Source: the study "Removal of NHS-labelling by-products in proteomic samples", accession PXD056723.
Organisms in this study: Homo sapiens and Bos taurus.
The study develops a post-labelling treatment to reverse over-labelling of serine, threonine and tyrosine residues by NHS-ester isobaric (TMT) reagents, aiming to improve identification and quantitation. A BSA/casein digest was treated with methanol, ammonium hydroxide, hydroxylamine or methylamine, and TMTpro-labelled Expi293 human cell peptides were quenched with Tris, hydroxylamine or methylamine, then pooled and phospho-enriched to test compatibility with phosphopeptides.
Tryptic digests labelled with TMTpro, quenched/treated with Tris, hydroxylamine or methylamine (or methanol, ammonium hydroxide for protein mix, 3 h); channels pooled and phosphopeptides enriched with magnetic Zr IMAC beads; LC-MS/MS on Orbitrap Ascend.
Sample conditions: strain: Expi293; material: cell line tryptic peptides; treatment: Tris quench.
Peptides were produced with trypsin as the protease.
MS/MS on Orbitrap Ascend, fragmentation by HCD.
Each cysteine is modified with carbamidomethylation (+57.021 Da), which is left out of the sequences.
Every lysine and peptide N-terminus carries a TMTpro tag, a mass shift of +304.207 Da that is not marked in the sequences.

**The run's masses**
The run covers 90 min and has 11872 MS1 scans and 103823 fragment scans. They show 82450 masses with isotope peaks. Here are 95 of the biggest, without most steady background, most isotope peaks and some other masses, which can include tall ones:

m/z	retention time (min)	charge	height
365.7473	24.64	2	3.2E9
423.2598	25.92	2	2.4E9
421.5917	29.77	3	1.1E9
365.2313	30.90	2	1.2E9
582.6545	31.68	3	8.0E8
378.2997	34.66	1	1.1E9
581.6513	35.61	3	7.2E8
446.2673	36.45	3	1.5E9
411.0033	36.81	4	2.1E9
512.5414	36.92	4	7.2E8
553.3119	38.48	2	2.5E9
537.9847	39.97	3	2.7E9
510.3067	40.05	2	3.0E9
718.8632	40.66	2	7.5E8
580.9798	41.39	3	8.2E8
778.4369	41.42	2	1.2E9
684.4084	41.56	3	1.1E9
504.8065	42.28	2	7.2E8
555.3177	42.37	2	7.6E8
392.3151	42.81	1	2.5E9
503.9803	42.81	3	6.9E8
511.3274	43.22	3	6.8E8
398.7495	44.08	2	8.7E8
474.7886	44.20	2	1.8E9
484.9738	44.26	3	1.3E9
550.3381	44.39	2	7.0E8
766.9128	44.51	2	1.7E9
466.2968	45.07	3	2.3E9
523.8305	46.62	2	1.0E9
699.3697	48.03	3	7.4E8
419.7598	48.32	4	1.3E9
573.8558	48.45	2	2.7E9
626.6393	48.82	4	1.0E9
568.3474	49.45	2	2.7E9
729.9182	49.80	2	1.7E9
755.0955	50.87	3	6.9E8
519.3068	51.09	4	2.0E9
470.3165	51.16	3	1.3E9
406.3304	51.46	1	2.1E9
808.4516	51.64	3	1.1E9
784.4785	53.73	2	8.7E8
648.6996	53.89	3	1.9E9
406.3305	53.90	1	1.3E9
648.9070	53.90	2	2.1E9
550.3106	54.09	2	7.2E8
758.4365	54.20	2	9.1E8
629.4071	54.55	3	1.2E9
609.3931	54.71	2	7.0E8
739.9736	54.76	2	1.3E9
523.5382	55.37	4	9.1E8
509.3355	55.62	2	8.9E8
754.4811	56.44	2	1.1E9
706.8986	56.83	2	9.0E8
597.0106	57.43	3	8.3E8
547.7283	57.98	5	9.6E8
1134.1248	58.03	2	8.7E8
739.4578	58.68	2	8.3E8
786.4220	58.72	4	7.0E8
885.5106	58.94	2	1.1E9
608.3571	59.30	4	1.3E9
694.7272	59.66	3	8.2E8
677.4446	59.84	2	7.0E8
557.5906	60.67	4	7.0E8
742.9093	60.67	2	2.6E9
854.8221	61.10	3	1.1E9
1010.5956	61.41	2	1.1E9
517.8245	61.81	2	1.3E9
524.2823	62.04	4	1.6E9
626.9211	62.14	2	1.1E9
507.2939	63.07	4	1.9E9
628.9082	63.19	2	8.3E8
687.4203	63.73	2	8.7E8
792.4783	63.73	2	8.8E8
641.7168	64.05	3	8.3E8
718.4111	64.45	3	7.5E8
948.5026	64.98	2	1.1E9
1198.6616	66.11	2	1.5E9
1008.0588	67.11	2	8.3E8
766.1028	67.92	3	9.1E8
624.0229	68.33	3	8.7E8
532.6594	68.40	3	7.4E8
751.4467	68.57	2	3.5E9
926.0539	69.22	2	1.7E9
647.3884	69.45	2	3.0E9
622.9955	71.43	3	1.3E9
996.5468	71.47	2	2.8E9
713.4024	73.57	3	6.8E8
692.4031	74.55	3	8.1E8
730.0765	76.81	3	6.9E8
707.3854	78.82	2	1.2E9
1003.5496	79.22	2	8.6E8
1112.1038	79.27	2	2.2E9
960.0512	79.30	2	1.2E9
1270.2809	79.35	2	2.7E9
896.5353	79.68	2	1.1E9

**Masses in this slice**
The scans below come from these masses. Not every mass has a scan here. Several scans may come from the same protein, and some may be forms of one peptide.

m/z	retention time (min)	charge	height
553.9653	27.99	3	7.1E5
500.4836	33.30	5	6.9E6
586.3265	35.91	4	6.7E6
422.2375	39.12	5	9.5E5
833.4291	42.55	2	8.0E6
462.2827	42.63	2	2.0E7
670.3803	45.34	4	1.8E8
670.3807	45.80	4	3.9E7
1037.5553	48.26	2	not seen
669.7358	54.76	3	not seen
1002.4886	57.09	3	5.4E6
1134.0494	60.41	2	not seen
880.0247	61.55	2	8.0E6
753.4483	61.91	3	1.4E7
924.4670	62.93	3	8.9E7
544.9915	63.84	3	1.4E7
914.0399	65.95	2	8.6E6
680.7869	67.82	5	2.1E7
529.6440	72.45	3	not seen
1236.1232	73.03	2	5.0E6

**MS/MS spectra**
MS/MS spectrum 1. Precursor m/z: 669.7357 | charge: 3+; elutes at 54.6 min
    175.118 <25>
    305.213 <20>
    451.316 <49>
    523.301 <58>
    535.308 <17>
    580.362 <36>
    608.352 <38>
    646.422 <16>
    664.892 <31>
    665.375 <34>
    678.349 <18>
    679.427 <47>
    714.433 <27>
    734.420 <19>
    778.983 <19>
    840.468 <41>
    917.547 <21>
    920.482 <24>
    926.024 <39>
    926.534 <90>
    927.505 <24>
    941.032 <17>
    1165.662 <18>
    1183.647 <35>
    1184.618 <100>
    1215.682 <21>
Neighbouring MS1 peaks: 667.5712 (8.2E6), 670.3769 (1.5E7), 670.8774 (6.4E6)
Ions assigned:
| m/z | ion |
|---|---|
| 451.316 | y1 +K |
| 580.362 | y2 +E |
| 679.427 | y3 +V |
| 523.301 | b7²⁺ |
| 1215.682 | b9 +LG |
| 608.352 | b9²⁺ |
| 664.892 | b10²⁺ +I |
| 714.433 | b11²⁺ +V |
| 305.213 | whole tag |
Putative peptide: RVIAEGDLGIVEK
How sure: good, 90%
Source protein: 3'(2'),5'-bisphosphate nucleotidase 1 (BPNT1, O95861)

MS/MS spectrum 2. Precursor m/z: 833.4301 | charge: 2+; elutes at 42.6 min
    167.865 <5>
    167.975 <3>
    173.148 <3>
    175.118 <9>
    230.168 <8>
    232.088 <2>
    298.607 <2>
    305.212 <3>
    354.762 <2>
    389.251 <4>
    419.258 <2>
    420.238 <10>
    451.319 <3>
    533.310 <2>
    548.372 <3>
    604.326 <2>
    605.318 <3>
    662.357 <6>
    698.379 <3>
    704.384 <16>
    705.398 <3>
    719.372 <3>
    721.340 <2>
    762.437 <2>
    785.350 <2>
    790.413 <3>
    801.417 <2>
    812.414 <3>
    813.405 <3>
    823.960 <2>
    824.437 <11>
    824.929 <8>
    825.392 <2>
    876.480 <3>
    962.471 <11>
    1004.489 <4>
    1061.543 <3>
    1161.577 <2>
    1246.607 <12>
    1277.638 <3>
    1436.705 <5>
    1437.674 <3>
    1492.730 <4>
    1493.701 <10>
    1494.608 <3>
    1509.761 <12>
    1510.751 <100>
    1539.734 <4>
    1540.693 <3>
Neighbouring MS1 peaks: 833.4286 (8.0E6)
Ions assigned:
| m/z | ion |
|---|---|
| 175.118 | y1 +R |
| 389.251 | y3 +TI |
| 605.318 | y5 +SE |
| 704.384 | y6 +V |
| 1004.489 | y9 +QGD |
| 1246.607 | y11 +LE |
| 420.238 | b1 +D |
| 533.310 | b2 +L |
| 662.357 | b3 +E |
| 790.413 | b4 +Q |
| 962.471 | b6 +GD |
| 1061.543 | b7 +V |
| 1277.638 | b9 +SE |
| 801.417 | y7-H2O |
| 824.437 | precursor-H2O²⁺ |
| 824.929 | precursor-NH3²⁺ |
| 305.212 | whole tag |
Putative peptide: DLEQGDVSETIR
How sure: firm, 99%
Source protein: DNA ligase 3 (LIG3, P49916)

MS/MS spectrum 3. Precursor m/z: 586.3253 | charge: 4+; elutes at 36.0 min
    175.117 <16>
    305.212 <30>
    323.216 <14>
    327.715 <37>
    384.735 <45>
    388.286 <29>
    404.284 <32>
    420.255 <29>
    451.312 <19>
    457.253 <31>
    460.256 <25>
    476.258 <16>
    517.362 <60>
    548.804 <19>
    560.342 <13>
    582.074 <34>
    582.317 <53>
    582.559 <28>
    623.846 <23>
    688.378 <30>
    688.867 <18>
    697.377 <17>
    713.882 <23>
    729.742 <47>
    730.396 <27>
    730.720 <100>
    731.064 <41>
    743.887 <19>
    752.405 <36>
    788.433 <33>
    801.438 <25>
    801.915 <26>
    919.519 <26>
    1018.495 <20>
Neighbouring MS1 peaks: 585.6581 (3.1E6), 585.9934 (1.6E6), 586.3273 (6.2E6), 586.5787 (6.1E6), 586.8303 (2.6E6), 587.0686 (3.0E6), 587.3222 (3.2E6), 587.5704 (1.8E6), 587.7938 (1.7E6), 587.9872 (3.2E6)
Ions assigned:
| m/z | ion |
|---|---|
| 175.117 | y1 +R |
| 457.253 | y4 +PGQ |
| 623.846 | y8²⁺ |
| 688.378 | y9²⁺ +E |
| 752.405 | y10²⁺ +Q |
| 404.284 | b1 +V |
| 517.362 | b2 +L |
| 327.715 | b3²⁺ +H |
| 384.735 | b4²⁺ +N |
| 420.255 | b5²⁺ +A |
| 548.804 | b7²⁺ +QE |
| 743.887 | y10-NH3²⁺ |
| 582.074 | precursor-NH3⁴⁺ |
| 305.212 | whole tag |
Putative peptide: VLHNAQEVEKEPGQR
How sure: firm, 99%
Source protein: DNA ligase 3 (LIG3, P49916)

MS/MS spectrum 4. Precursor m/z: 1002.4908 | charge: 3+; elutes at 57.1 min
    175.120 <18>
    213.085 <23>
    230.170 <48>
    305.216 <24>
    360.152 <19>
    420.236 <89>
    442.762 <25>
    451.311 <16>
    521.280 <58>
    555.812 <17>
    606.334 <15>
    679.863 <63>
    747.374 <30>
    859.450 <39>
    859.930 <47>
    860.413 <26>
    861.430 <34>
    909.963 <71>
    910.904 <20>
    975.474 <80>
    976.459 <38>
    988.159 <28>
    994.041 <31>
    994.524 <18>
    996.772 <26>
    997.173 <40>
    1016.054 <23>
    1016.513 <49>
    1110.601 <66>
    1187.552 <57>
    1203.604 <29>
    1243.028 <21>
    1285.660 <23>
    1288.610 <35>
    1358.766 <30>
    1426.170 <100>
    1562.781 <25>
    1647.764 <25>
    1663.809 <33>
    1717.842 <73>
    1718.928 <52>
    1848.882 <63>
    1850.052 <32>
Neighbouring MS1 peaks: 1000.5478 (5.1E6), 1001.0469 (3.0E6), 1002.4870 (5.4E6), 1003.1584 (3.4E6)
Ions assigned:
| m/z | ion |
|---|---|
| 175.120 | y1 +R |
| 442.762 | y4²⁺ +NYK |
| 1110.601 | y6 +PE |
| 555.812 | y6²⁺ |
| 606.334 | y7²⁺ +T |
| 1358.766 | y8 +F |
| 679.863 | y8²⁺ |
| 859.450 | y11²⁺ +PFD |
| 909.963 | y12²⁺ +T |
| 420.236 | b1 +D |
| 521.280 | b2 +T |
| 747.374 | b4 +PE |
| 861.430 | b5 +N |
| 975.474 | b6 +N |
| 1187.552 | b8 +PD |
| 1288.610 | b9 +T |
| 1647.764 | b12 +PFD |
| 213.085 | int PD |
| 360.152 | int PFD |
Putative peptide: DTPENNPDTPFDFTPENYKR
How sure: firm, 99%
Source protein: NADH dehydrogenase [ubiquinone] flavoprotein 2, mitochondrial (NDUFV2, P19404)

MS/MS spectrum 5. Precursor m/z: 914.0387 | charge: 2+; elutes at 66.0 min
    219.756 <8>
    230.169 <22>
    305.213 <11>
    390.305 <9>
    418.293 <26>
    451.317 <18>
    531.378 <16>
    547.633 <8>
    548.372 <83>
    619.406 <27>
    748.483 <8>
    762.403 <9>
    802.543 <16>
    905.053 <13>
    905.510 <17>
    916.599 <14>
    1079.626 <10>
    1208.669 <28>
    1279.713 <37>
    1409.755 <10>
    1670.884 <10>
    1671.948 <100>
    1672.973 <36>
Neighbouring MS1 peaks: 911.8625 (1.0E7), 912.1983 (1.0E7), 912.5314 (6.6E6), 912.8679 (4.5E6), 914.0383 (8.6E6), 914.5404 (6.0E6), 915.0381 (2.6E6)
Ions assigned:
| m/z | ion |
|---|---|
| 451.317 | y1 +K |
| 548.372 | y2 +P |
| 619.406 | y3 +A |
| 418.293 | b1 +I |
| 531.378 | b2 +L |
| 802.543 | b5 +TGL |
| 1079.626 | b7 +NY |
| 1208.669 | b8 +E |
| 1279.713 | b9 +A |
| 390.305 | a1 |
| 905.053 | precursor-H2O²⁺ |
| 905.510 | precursor-NH3²⁺ |
| 305.213 | whole tag |
Putative peptide: ILTGLNYEAPK
How sure: firm, 99%
Source protein: Sterol-4-alpha-carboxylate 3-dehydrogenase, decarboxylating (NSDHL, Q15738)

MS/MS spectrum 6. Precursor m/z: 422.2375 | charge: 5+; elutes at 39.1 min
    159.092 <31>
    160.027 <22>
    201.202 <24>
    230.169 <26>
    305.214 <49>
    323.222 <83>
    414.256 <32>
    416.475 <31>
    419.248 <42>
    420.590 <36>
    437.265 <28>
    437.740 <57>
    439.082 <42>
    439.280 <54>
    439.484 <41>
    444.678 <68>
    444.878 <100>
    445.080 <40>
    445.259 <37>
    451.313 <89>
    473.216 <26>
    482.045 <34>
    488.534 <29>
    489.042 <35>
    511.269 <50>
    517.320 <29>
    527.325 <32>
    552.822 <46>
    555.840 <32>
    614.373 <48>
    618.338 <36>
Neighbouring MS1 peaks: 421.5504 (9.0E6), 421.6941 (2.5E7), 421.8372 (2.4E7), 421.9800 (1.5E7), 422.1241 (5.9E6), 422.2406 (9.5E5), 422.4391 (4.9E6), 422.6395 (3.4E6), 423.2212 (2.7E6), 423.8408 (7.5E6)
Ions assigned: none
Putative peptide: unidentified

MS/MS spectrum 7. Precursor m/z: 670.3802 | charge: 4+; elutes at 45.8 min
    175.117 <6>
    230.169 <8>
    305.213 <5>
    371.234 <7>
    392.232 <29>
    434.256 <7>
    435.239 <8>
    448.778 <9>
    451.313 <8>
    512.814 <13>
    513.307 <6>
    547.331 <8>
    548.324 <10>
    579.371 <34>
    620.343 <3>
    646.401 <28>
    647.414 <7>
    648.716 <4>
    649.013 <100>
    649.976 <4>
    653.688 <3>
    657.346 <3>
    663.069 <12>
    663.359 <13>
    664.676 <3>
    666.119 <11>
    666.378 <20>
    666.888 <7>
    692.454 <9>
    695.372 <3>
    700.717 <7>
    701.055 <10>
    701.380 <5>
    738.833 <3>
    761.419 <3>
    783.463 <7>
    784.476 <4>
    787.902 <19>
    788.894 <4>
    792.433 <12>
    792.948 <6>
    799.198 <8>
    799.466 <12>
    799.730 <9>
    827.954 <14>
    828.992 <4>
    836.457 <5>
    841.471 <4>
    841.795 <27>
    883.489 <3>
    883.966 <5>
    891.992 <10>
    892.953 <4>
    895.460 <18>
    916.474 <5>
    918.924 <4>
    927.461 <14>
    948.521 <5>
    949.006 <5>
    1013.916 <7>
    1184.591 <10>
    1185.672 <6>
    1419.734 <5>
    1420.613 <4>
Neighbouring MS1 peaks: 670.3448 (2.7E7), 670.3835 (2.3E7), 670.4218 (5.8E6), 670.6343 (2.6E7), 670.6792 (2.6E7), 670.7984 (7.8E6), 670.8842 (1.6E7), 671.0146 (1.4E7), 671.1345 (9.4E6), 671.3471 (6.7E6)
Ions assigned: none
Putative peptide: no reliable match

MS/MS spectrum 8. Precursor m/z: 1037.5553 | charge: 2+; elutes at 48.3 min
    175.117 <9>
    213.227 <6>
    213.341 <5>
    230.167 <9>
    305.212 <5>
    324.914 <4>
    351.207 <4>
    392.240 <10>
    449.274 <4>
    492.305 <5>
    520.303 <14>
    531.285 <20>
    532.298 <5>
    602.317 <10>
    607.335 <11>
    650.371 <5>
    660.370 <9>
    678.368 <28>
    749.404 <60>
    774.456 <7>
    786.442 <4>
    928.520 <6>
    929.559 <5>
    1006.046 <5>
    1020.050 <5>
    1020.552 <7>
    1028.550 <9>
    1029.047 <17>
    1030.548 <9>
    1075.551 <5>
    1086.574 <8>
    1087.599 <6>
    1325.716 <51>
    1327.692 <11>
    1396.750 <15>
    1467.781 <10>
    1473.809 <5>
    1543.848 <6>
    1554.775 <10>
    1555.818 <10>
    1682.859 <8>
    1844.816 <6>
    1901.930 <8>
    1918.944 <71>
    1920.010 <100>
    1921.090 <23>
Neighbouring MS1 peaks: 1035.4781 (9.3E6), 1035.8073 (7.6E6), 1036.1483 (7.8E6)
Ions assigned:
| m/z | ion |
|---|---|
| 175.117 | y1 +R |
| 531.285 | y5 |
| 602.317 | y6 +A |
| 786.442 | y8 +AL |
| 928.520 | y10 +AA |
| 1086.574 | y12 +SA |
| 1325.716 | y15 +PAA |
| 1396.750 | y16 +A |
| 1467.781 | y17 +A |
| 1682.859 | y20 +GAS |
| 392.240 | b1 +S |
| 449.274 | b2 +G |
| 520.303 | b3 +A |
| 607.335 | b4 +S |
| 678.368 | b5 +A |
| 749.404 | b6 +A |
| 1075.551 | b10 |
| 1543.848 | b16 |
| 660.370 | b5-H2O |
| 492.305 | a3 |
| 650.371 | a5 |
| 1028.550 | precursor-H2O²⁺ |
| 1029.047 | precursor-NH3²⁺ |
| 305.212 | whole tag |
Putative peptide: SGASAAPAASAAAALAPSATR
How sure: firm, 99%
Source protein: Centromere protein V (CENPV, Q7Z7K6)

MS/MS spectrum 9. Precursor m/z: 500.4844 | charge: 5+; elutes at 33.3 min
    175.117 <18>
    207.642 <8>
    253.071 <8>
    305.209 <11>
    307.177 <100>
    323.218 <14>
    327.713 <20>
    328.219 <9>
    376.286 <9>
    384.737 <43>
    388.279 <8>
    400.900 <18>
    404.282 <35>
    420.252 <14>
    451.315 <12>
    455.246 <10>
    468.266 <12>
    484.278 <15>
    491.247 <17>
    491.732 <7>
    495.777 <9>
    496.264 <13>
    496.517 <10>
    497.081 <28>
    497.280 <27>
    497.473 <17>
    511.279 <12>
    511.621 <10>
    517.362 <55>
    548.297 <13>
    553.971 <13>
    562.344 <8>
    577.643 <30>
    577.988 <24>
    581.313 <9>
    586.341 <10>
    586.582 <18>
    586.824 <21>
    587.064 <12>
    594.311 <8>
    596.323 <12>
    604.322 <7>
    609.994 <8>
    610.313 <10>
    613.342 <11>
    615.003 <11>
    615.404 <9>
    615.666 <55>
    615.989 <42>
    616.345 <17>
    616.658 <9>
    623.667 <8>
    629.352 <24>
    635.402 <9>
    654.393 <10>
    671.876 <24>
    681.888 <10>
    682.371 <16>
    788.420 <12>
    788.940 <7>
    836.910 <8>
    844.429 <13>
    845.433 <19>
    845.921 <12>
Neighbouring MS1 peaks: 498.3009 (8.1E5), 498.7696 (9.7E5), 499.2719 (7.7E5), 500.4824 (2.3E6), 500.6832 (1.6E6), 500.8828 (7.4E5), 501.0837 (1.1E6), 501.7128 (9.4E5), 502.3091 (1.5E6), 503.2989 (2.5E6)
Compared with scan 3, the neutral mass is about 156.11 Da heavier. Recurring here: scan 3's b1, b2, b3²⁺, b4²⁺, b5²⁺ and y1.
Ions assigned:
| m/z | ion |
|---|---|
| 175.117 | y1 +R |
| 613.342 | y5 |
| 307.177 | y5²⁺ |
| 468.266 | y9³⁺ |
| 511.279 | y10³⁺ +E |
| 553.971 | y11³⁺ +Q |
| 577.643 | y12³⁺ +A |
| 615.666 | y13³⁺ +N |
| 404.282 | b1 +V |
| 517.362 | b2 +L |
| 327.713 | b3²⁺ +H |
| 384.737 | b4²⁺ +N |
| 420.252 | b5²⁺ +A |
| 484.278 | b6²⁺ +Q |
| 586.341 | b10³⁺ |
| 629.352 | b11³⁺ +E |
| 596.323 | y5-NH3 |
| 376.286 | a1 |
| 497.081 | precursor-NH3⁵⁺ |
| 562.344 | int EK |
| 305.209 | whole tag |
| 497.280 | precursor-NH3⁵⁺ iso1 |
Putative peptide: VLHNAQEVEKEPGQRR
How sure: firm, 99%
Source protein: DNA ligase 3 (LIG3, P49916)

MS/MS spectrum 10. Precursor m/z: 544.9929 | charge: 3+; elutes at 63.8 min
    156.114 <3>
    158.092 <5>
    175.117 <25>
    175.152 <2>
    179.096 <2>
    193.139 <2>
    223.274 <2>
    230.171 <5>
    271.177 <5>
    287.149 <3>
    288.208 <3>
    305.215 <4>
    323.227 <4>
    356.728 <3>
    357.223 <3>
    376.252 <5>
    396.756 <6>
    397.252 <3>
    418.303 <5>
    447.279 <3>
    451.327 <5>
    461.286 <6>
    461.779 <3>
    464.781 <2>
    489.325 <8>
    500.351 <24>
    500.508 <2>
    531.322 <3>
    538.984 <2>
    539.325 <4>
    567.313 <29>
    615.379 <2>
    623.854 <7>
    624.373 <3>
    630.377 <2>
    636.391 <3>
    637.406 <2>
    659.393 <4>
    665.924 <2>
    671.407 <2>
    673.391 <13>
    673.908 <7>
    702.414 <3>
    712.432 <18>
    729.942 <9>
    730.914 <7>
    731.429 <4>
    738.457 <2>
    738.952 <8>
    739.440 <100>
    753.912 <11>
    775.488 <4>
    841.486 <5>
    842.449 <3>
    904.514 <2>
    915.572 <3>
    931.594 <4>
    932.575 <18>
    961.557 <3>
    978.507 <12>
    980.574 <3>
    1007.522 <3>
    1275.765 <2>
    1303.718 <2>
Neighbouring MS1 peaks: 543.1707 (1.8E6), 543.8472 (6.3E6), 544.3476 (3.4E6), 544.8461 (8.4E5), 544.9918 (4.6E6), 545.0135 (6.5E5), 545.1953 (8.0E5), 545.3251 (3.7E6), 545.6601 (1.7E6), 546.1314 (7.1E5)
Ions assigned:
| m/z | ion |
|---|---|
| 175.117 | y1 +R |
| 288.208 | y2 +L |
| 500.351 | y4 +LV |
| 615.379 | y5 +D |
| 712.432 | y6 +P |
| 356.728 | y6²⁺ |
| 841.486 | y7 +Q[Deamidated] |
| 376.252 | b1 +A |
| 396.756 | b4²⁺ +LFR |
| 461.286 | b5²⁺ +Q[Deamidated] |
| 567.313 | b7²⁺ +PD |
| 623.854 | b8²⁺ +L |
| 673.391 | b9²⁺ +V |
| 729.942 | b10²⁺ +L |
| 158.092 | y1-NH3 |
| 271.177 | y2-NH3 |
| 775.488 | b4-NH3 |
| 904.514 | b5-NH3 |
| 538.984 | precursor-H2O³⁺ |
| 539.325 | precursor-NH3³⁺ |
| 305.215 | whole tag |
Putative peptide: ALFRQ[Deamidated]PDLVLR
How sure: firm, 99%
Source protein: Gem-associated protein 4 (GEMIN4, P57678)

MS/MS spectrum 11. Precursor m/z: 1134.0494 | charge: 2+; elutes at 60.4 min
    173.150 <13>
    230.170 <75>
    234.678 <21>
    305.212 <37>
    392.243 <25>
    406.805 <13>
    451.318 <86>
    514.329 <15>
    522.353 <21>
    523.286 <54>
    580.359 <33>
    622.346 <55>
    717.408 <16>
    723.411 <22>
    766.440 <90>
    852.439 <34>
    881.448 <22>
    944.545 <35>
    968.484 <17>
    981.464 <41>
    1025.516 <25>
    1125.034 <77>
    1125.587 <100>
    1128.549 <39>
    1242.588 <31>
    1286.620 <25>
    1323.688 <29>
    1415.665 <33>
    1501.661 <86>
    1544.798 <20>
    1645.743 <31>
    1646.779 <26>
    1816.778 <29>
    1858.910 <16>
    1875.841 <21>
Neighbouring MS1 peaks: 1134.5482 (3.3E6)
Ions assigned:
| m/z | ion |
|---|---|
| 451.318 | y1 +K |
| 580.359 | y2 +E |
| 766.440 | y3 +W |
| 881.448 | y4 +D |
| 968.484 | y5 +S |
| 1025.516 | y6 +G |
| 1286.620 | y8 +FN |
| 1415.665 | y9 +E |
| 1645.743 | y11 +TE |
| 1875.841 | y13 +MV |
| 392.243 | b1 +S |
| 523.286 | b2 +M |
| 622.346 | b3 +V |
| 723.411 | b4 +T |
| 852.439 | b5 +E |
| 981.464 | b6 +E |
| 1128.549 | b7 +F |
| 1242.588 | b8 +N |
| 1501.661 | b11 +GSD |
| 1816.778 | b13 +WE |
| 1125.034 | precursor-H2O²⁺ |
| 305.212 | whole tag |
Putative peptide: SMVTEEFNGSDWEK
How sure: firm, 99%
Source protein: Centromere protein V (CENPV, Q7Z7K6)

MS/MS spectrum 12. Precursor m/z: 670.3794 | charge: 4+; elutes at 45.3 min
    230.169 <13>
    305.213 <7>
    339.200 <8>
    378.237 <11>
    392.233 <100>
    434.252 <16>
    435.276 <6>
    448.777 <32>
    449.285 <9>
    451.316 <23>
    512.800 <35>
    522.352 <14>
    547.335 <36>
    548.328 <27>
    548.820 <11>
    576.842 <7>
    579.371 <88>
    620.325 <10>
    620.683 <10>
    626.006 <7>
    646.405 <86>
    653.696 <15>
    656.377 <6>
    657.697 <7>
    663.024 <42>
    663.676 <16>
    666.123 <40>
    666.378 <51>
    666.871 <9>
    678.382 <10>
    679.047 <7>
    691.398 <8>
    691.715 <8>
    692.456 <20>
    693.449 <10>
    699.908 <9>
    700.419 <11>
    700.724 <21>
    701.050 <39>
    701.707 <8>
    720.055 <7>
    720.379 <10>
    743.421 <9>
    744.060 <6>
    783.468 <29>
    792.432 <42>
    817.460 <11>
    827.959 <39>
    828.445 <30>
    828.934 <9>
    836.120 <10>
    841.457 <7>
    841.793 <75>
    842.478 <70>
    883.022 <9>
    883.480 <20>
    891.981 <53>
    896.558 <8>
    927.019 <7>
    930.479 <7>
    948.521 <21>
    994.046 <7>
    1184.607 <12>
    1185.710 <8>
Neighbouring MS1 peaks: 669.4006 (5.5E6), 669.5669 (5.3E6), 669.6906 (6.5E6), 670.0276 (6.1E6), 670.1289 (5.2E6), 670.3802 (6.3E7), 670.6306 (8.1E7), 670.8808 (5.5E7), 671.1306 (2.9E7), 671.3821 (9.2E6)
Ions assigned: none
Putative peptide: no confident match

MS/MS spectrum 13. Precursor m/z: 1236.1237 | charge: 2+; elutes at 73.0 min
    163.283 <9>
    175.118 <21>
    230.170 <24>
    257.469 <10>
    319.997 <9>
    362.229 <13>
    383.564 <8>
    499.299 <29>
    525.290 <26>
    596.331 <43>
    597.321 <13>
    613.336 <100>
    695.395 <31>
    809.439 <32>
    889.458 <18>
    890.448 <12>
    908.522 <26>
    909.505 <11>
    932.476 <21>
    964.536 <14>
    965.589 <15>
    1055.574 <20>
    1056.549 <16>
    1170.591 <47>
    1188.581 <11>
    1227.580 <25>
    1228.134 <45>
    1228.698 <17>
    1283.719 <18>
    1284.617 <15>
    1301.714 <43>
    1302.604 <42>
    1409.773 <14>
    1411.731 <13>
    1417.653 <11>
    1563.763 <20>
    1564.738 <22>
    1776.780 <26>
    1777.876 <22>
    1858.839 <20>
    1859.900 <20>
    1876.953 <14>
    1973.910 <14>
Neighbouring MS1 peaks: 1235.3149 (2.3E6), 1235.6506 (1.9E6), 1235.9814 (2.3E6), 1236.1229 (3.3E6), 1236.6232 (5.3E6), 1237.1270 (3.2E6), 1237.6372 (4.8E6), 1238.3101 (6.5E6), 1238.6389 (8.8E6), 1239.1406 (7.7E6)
Ions assigned:
| m/z | ion |
|---|---|
| 175.118 | y1 +R |
| 499.299 | y4 +PQV |
| 613.336 | y5 +N |
| 932.476 | y8 +GFD |
| 1188.581 | y10 +QQ |
| 1563.763 | y13 +FDI |
| 362.229 | b1 +G |
| 525.290 | b2 +Y |
| 596.331 | b3 +A |
| 695.395 | b4 +V |
| 809.439 | b5 +N |
| 908.522 | b6 +V |
| 1055.574 | b7 +F |
| 1170.591 | b8 +D |
| 1283.719 | b9 +I |
| 1411.731 | b10 +Q |
| 1284.617 | y11-NH3 |
Putative peptide: GYAVNVFDIQQGFDNPQVR
How sure: firm, 99%
Source protein: Sterol-4-alpha-carboxylate 3-dehydrogenase, decarboxylating (NSDHL, Q15738)

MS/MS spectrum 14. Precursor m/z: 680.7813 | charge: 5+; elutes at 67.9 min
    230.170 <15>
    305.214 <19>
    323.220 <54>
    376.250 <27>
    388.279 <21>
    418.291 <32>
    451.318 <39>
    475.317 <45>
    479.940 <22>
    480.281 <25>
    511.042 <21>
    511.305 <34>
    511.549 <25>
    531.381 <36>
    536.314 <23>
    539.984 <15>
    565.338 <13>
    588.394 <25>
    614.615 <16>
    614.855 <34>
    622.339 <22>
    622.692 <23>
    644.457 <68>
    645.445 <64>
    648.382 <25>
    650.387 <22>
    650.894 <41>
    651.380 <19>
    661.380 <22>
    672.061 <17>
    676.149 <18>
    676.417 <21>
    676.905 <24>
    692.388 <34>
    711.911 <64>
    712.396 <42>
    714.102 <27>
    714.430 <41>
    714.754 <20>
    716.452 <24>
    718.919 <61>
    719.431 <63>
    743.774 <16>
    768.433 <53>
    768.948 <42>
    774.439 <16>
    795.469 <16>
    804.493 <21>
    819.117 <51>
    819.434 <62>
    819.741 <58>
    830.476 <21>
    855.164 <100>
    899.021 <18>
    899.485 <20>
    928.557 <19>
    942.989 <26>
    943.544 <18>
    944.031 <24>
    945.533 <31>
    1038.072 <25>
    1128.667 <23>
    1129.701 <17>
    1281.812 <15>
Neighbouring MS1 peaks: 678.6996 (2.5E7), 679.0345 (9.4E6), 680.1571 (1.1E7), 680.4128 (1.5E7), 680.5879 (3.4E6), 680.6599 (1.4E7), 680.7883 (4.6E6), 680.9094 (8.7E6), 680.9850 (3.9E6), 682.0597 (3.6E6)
Ions assigned:
| m/z | ion |
|---|---|
| 661.380 | y12²⁺ |
| 711.911 | y13²⁺ +T |
| 768.433 | y14²⁺ +L |
| 743.774 | y17³⁺ +KNF |
| 376.250 | b1 +A |
| 475.317 | b2 +V |
| 588.394 | b3 +L |
| 716.452 | b5 +GA |
| 945.533 | b7 +ND |
| 305.214 | whole tag |
Putative peptide: AVLGANDPEKNFLTTAIRPHGIFGPR
How sure: good, 90%
Source protein: Sterol-4-alpha-carboxylate 3-dehydrogenase, decarboxylating (NSDHL, Q15738)

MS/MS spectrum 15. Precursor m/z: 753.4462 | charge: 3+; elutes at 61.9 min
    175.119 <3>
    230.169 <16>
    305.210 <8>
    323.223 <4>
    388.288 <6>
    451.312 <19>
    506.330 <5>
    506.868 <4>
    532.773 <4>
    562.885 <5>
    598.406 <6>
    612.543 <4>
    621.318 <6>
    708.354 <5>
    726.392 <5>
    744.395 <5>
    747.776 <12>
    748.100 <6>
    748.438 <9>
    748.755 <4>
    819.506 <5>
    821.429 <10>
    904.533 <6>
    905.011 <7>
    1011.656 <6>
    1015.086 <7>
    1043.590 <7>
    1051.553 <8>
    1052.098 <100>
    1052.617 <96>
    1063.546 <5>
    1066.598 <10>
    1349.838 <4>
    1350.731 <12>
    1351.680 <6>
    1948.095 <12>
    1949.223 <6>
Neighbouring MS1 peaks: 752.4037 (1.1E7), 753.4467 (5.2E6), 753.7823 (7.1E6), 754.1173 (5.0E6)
Ions assigned:
| m/z | ion |
|---|---|
| 451.312 | y1 +K |
| 562.885 | y4²⁺ +IQK |
| 598.406 | y5²⁺ +A |
| 621.318 | b3 +NSD |
| 708.354 | b4 +S |
| 821.429 | b5 +I |
| 1063.546 | b7 +LE |
| 904.533 | b11²⁺ |
| 747.776 | precursor-NH3³⁺ |
Putative peptide: NSDSILEAIQKK
How sure: firm, 99%
Source protein: NADH dehydrogenase [ubiquinone] flavoprotein 2, mitochondrial (NDUFV2, P19404)

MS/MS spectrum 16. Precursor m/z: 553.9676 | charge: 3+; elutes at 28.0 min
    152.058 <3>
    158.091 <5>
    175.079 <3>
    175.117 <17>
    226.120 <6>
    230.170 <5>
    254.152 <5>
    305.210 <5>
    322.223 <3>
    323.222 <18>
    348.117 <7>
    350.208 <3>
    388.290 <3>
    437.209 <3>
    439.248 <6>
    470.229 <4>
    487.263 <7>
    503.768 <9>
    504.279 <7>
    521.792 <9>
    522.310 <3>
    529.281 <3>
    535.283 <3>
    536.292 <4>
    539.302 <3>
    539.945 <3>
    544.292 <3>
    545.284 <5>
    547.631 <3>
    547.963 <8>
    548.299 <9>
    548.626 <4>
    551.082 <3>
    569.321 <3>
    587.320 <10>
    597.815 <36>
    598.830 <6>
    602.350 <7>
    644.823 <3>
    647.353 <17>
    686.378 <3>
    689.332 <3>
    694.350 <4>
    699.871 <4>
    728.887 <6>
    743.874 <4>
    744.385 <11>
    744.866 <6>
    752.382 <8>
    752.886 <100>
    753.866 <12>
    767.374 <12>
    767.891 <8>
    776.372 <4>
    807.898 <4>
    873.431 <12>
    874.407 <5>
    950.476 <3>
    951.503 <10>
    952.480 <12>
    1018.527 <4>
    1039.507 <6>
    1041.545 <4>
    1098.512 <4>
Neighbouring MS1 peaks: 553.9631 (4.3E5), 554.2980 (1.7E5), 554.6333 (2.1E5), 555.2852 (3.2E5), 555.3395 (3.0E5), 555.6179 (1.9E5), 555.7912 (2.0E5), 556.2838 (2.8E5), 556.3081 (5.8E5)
Ions assigned:
| m/z | ion |
|---|---|
| 175.117 | y1 +R |
| 487.263 | y4 +PQS |
| 689.332 | y6 +AM |
| 776.372 | y7 +S |
| 873.431 | y8 +P |
| 437.209 | y8²⁺ |
| 1098.512 | y11 +GPA |
| 521.792 | b8²⁺ |
| 587.320 | b9²⁺ +M |
| 699.871 | b11²⁺ +PQ |
| 158.091 | y1-NH3 |
| 470.229 | y4-NH3 |
| 602.350 | b3-NH3 |
| 350.208 | b4-NH3²⁺ |
| 547.963 | precursor-H2O³⁺ |
| 548.299 | precursor-NH3³⁺ |
| 305.210 | whole tag |
Putative peptide: TRGPAPSAMPQSR
How sure: firm, 99%
Source protein: Spectrin beta chain, non-erythrocytic 2 (SPTBN2, O15020)

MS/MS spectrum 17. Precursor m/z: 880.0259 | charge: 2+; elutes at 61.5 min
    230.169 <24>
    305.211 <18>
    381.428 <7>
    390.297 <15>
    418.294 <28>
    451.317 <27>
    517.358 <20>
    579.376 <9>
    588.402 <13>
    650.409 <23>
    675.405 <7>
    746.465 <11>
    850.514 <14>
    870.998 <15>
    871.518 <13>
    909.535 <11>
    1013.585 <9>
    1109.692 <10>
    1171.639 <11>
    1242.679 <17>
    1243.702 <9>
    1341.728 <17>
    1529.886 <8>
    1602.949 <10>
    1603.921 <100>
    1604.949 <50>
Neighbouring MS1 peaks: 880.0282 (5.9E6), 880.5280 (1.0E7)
Ions assigned:
| m/z | ion |
|---|---|
| 451.317 | y1 +K |
| 579.376 | y2 +Q |
| 650.409 | y3 +A |
| 850.514 | y5 +SI |
| 1013.585 | y6 +Y |
| 1171.639 | y8 +SA |
| 1242.679 | y9 +A |
| 418.294 | b1 +L |
| 517.358 | b2 +V |
| 588.402 | b3 +A |
| 746.465 | b5 +SA |
| 909.535 | b6 +Y |
| 390.297 | a1 |
| 871.518 | precursor-NH3²⁺ |
| 305.211 | whole tag |
Putative peptide: LVASAYSIAQK
How sure: firm, 99%
Source protein: 3'(2'),5'-bisphosphate nucleotidase 1 (BPNT1, O95861)

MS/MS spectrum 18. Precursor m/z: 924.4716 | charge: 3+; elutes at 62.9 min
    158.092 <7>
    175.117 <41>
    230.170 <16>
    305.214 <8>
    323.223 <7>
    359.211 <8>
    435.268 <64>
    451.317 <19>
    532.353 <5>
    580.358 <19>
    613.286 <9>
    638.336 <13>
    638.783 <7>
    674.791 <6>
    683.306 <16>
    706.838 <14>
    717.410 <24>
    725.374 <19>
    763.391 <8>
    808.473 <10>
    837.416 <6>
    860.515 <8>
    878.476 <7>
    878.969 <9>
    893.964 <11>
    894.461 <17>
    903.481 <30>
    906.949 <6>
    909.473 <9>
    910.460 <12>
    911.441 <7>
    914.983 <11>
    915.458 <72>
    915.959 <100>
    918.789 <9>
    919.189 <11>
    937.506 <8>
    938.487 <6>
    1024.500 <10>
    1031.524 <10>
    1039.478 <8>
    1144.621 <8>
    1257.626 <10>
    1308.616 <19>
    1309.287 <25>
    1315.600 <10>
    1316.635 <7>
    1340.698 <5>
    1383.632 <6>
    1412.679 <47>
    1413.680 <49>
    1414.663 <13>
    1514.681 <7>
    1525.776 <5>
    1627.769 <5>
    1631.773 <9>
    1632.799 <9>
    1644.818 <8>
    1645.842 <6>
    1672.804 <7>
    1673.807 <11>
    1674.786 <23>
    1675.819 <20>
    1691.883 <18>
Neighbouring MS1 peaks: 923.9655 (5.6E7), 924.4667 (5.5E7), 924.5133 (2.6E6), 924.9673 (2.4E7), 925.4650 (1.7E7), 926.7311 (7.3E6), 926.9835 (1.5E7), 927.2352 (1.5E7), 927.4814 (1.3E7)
Ions assigned:
| m/z | ion |
|---|---|
| 451.317 | y1 +K |
| 580.358 | y2 +E |
| 717.410 | y3 +H |
| 359.211 | y3²⁺ |
| 903.481 | y4 +W |
| 1144.621 | y6 +LQ |
| 638.336 | b3 +GFE |
| 725.374 | b4 +S |
| 909.473 | b6 +PS |
| 1024.500 | b7 +D |
| 1383.632 | b11 |
| 1514.681 | b12 +M |
| 1627.769 | b13 +L |
| 918.789 | precursor-NH3³⁺ |
| 305.214 | whole tag |
Putative peptide: GFESPSDNSSAMLLQWHEK
How sure: good, 90%
Source protein: Actin-related protein 2/3 complex subunit 5 (ARPC5, O15511)

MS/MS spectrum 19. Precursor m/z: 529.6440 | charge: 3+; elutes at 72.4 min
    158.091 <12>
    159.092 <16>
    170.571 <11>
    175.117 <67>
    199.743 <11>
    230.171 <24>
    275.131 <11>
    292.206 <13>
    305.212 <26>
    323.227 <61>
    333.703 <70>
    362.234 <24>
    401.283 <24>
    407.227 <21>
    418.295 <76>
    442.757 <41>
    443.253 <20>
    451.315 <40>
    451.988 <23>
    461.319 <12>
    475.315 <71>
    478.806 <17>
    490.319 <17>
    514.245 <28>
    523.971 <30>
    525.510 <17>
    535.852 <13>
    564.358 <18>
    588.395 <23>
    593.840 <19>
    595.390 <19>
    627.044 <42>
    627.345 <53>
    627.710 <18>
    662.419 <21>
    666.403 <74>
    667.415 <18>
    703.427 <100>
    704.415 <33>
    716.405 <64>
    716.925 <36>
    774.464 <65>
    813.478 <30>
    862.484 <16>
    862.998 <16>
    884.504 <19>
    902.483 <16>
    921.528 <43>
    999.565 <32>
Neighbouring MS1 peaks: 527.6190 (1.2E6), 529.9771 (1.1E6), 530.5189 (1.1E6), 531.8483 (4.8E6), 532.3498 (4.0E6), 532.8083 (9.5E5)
Ions assigned:
| m/z | ion |
|---|---|
| 175.117 | y1 +R |
| 401.283 | y3 +II |
| 666.403 | y5 +HQ |
| 333.703 | y5²⁺ |
| 813.478 | y6 +F |
| 884.504 | y7 +A |
| 442.757 | y7²⁺ |
| 362.234 | b1 +G |
| 475.315 | b2 +I |
| 588.395 | b3 +I |
| 703.427 | b4 +D |
| 774.464 | b5 +A |
| 921.528 | b6 +F |
| 158.091 | y1-NH3 |
| 523.971 | precursor-NH3³⁺ |
| 305.212 | whole tag |
Putative peptide: GIIDAFHQIIR
How sure: firm, 99%
Source protein: Peroxisomal membrane protein PMP34 (SLC25A17, O43808)

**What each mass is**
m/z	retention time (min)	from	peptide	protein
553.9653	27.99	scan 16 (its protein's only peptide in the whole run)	TRGPAPSAMPQSR	SPTBN2 (rests on one peptide)
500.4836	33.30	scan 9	VLHNAQEVEKEPGQRR	LIG3
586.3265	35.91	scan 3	VLHNAQEVEKEPGQR	LIG3
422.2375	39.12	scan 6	no label	-
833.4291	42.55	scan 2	DLEQGDVSETIR	LIG3
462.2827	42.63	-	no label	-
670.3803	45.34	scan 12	no label	-
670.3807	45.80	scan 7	no label	-
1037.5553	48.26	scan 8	SGASAAPAASAAAALAPSATR	CENPV
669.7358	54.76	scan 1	RVIAEGDLGIVEK	BPNT1
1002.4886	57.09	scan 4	DTPENNPDTPFDFTPENYKR	NDUFV2
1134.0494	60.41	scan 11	SMVTEEFNGSDWEK	CENPV
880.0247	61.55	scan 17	LVASAYSIAQK	BPNT1
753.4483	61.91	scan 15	NSDSILEAIQKK	NDUFV2
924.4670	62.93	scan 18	GFESPSDNSSAMLLQWHEK	ARPC5
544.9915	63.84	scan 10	ALFRQ[Deamidated]PDLVLR	GEMIN4
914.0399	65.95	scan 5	ILTGLNYEAPK	NSDHL
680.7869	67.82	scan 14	AVLGANDPEKNFLTTAIRPHGIFGPR	NSDHL
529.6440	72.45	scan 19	GIIDAFHQIIR	SLC25A17
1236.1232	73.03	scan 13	GYAVNVFDIQQGFDNPQVR	NSDHL

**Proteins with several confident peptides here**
- Scans 1 and 17: 2 peptides of 3'(2'),5'-bisphosphate nucleotidase 1 (BPNT1, O95861). These scans cover residues 11-21 and 28-40 of its 308 residues.
- Scans 2, 3 and 9: 3 peptides of DNA ligase 3 (LIG3, P49916). These scans cover residues 344-355 and 454-469 of its 1009 residues.
- Scans 4 and 15: 2 peptides of NADH dehydrogenase [ubiquinone] flavoprotein 2, mitochondrial (NDUFV2, P19404). These scans cover residues 43-62 and 144-155 of its 249 residues.
- Scans 5, 13 and 14: 3 peptides of Sterol-4-alpha-carboxylate 3-dehydrogenase, decarboxylating (NSDHL, Q15738). These scans cover residues 61-79, 182-207 and 282-292 of its 373 residues.
- Scans 8 and 11: 2 peptides of Centromere protein V (CENPV, Q7Z7K6). These scans cover residues 21-41 and 248-261 of its 275 residues.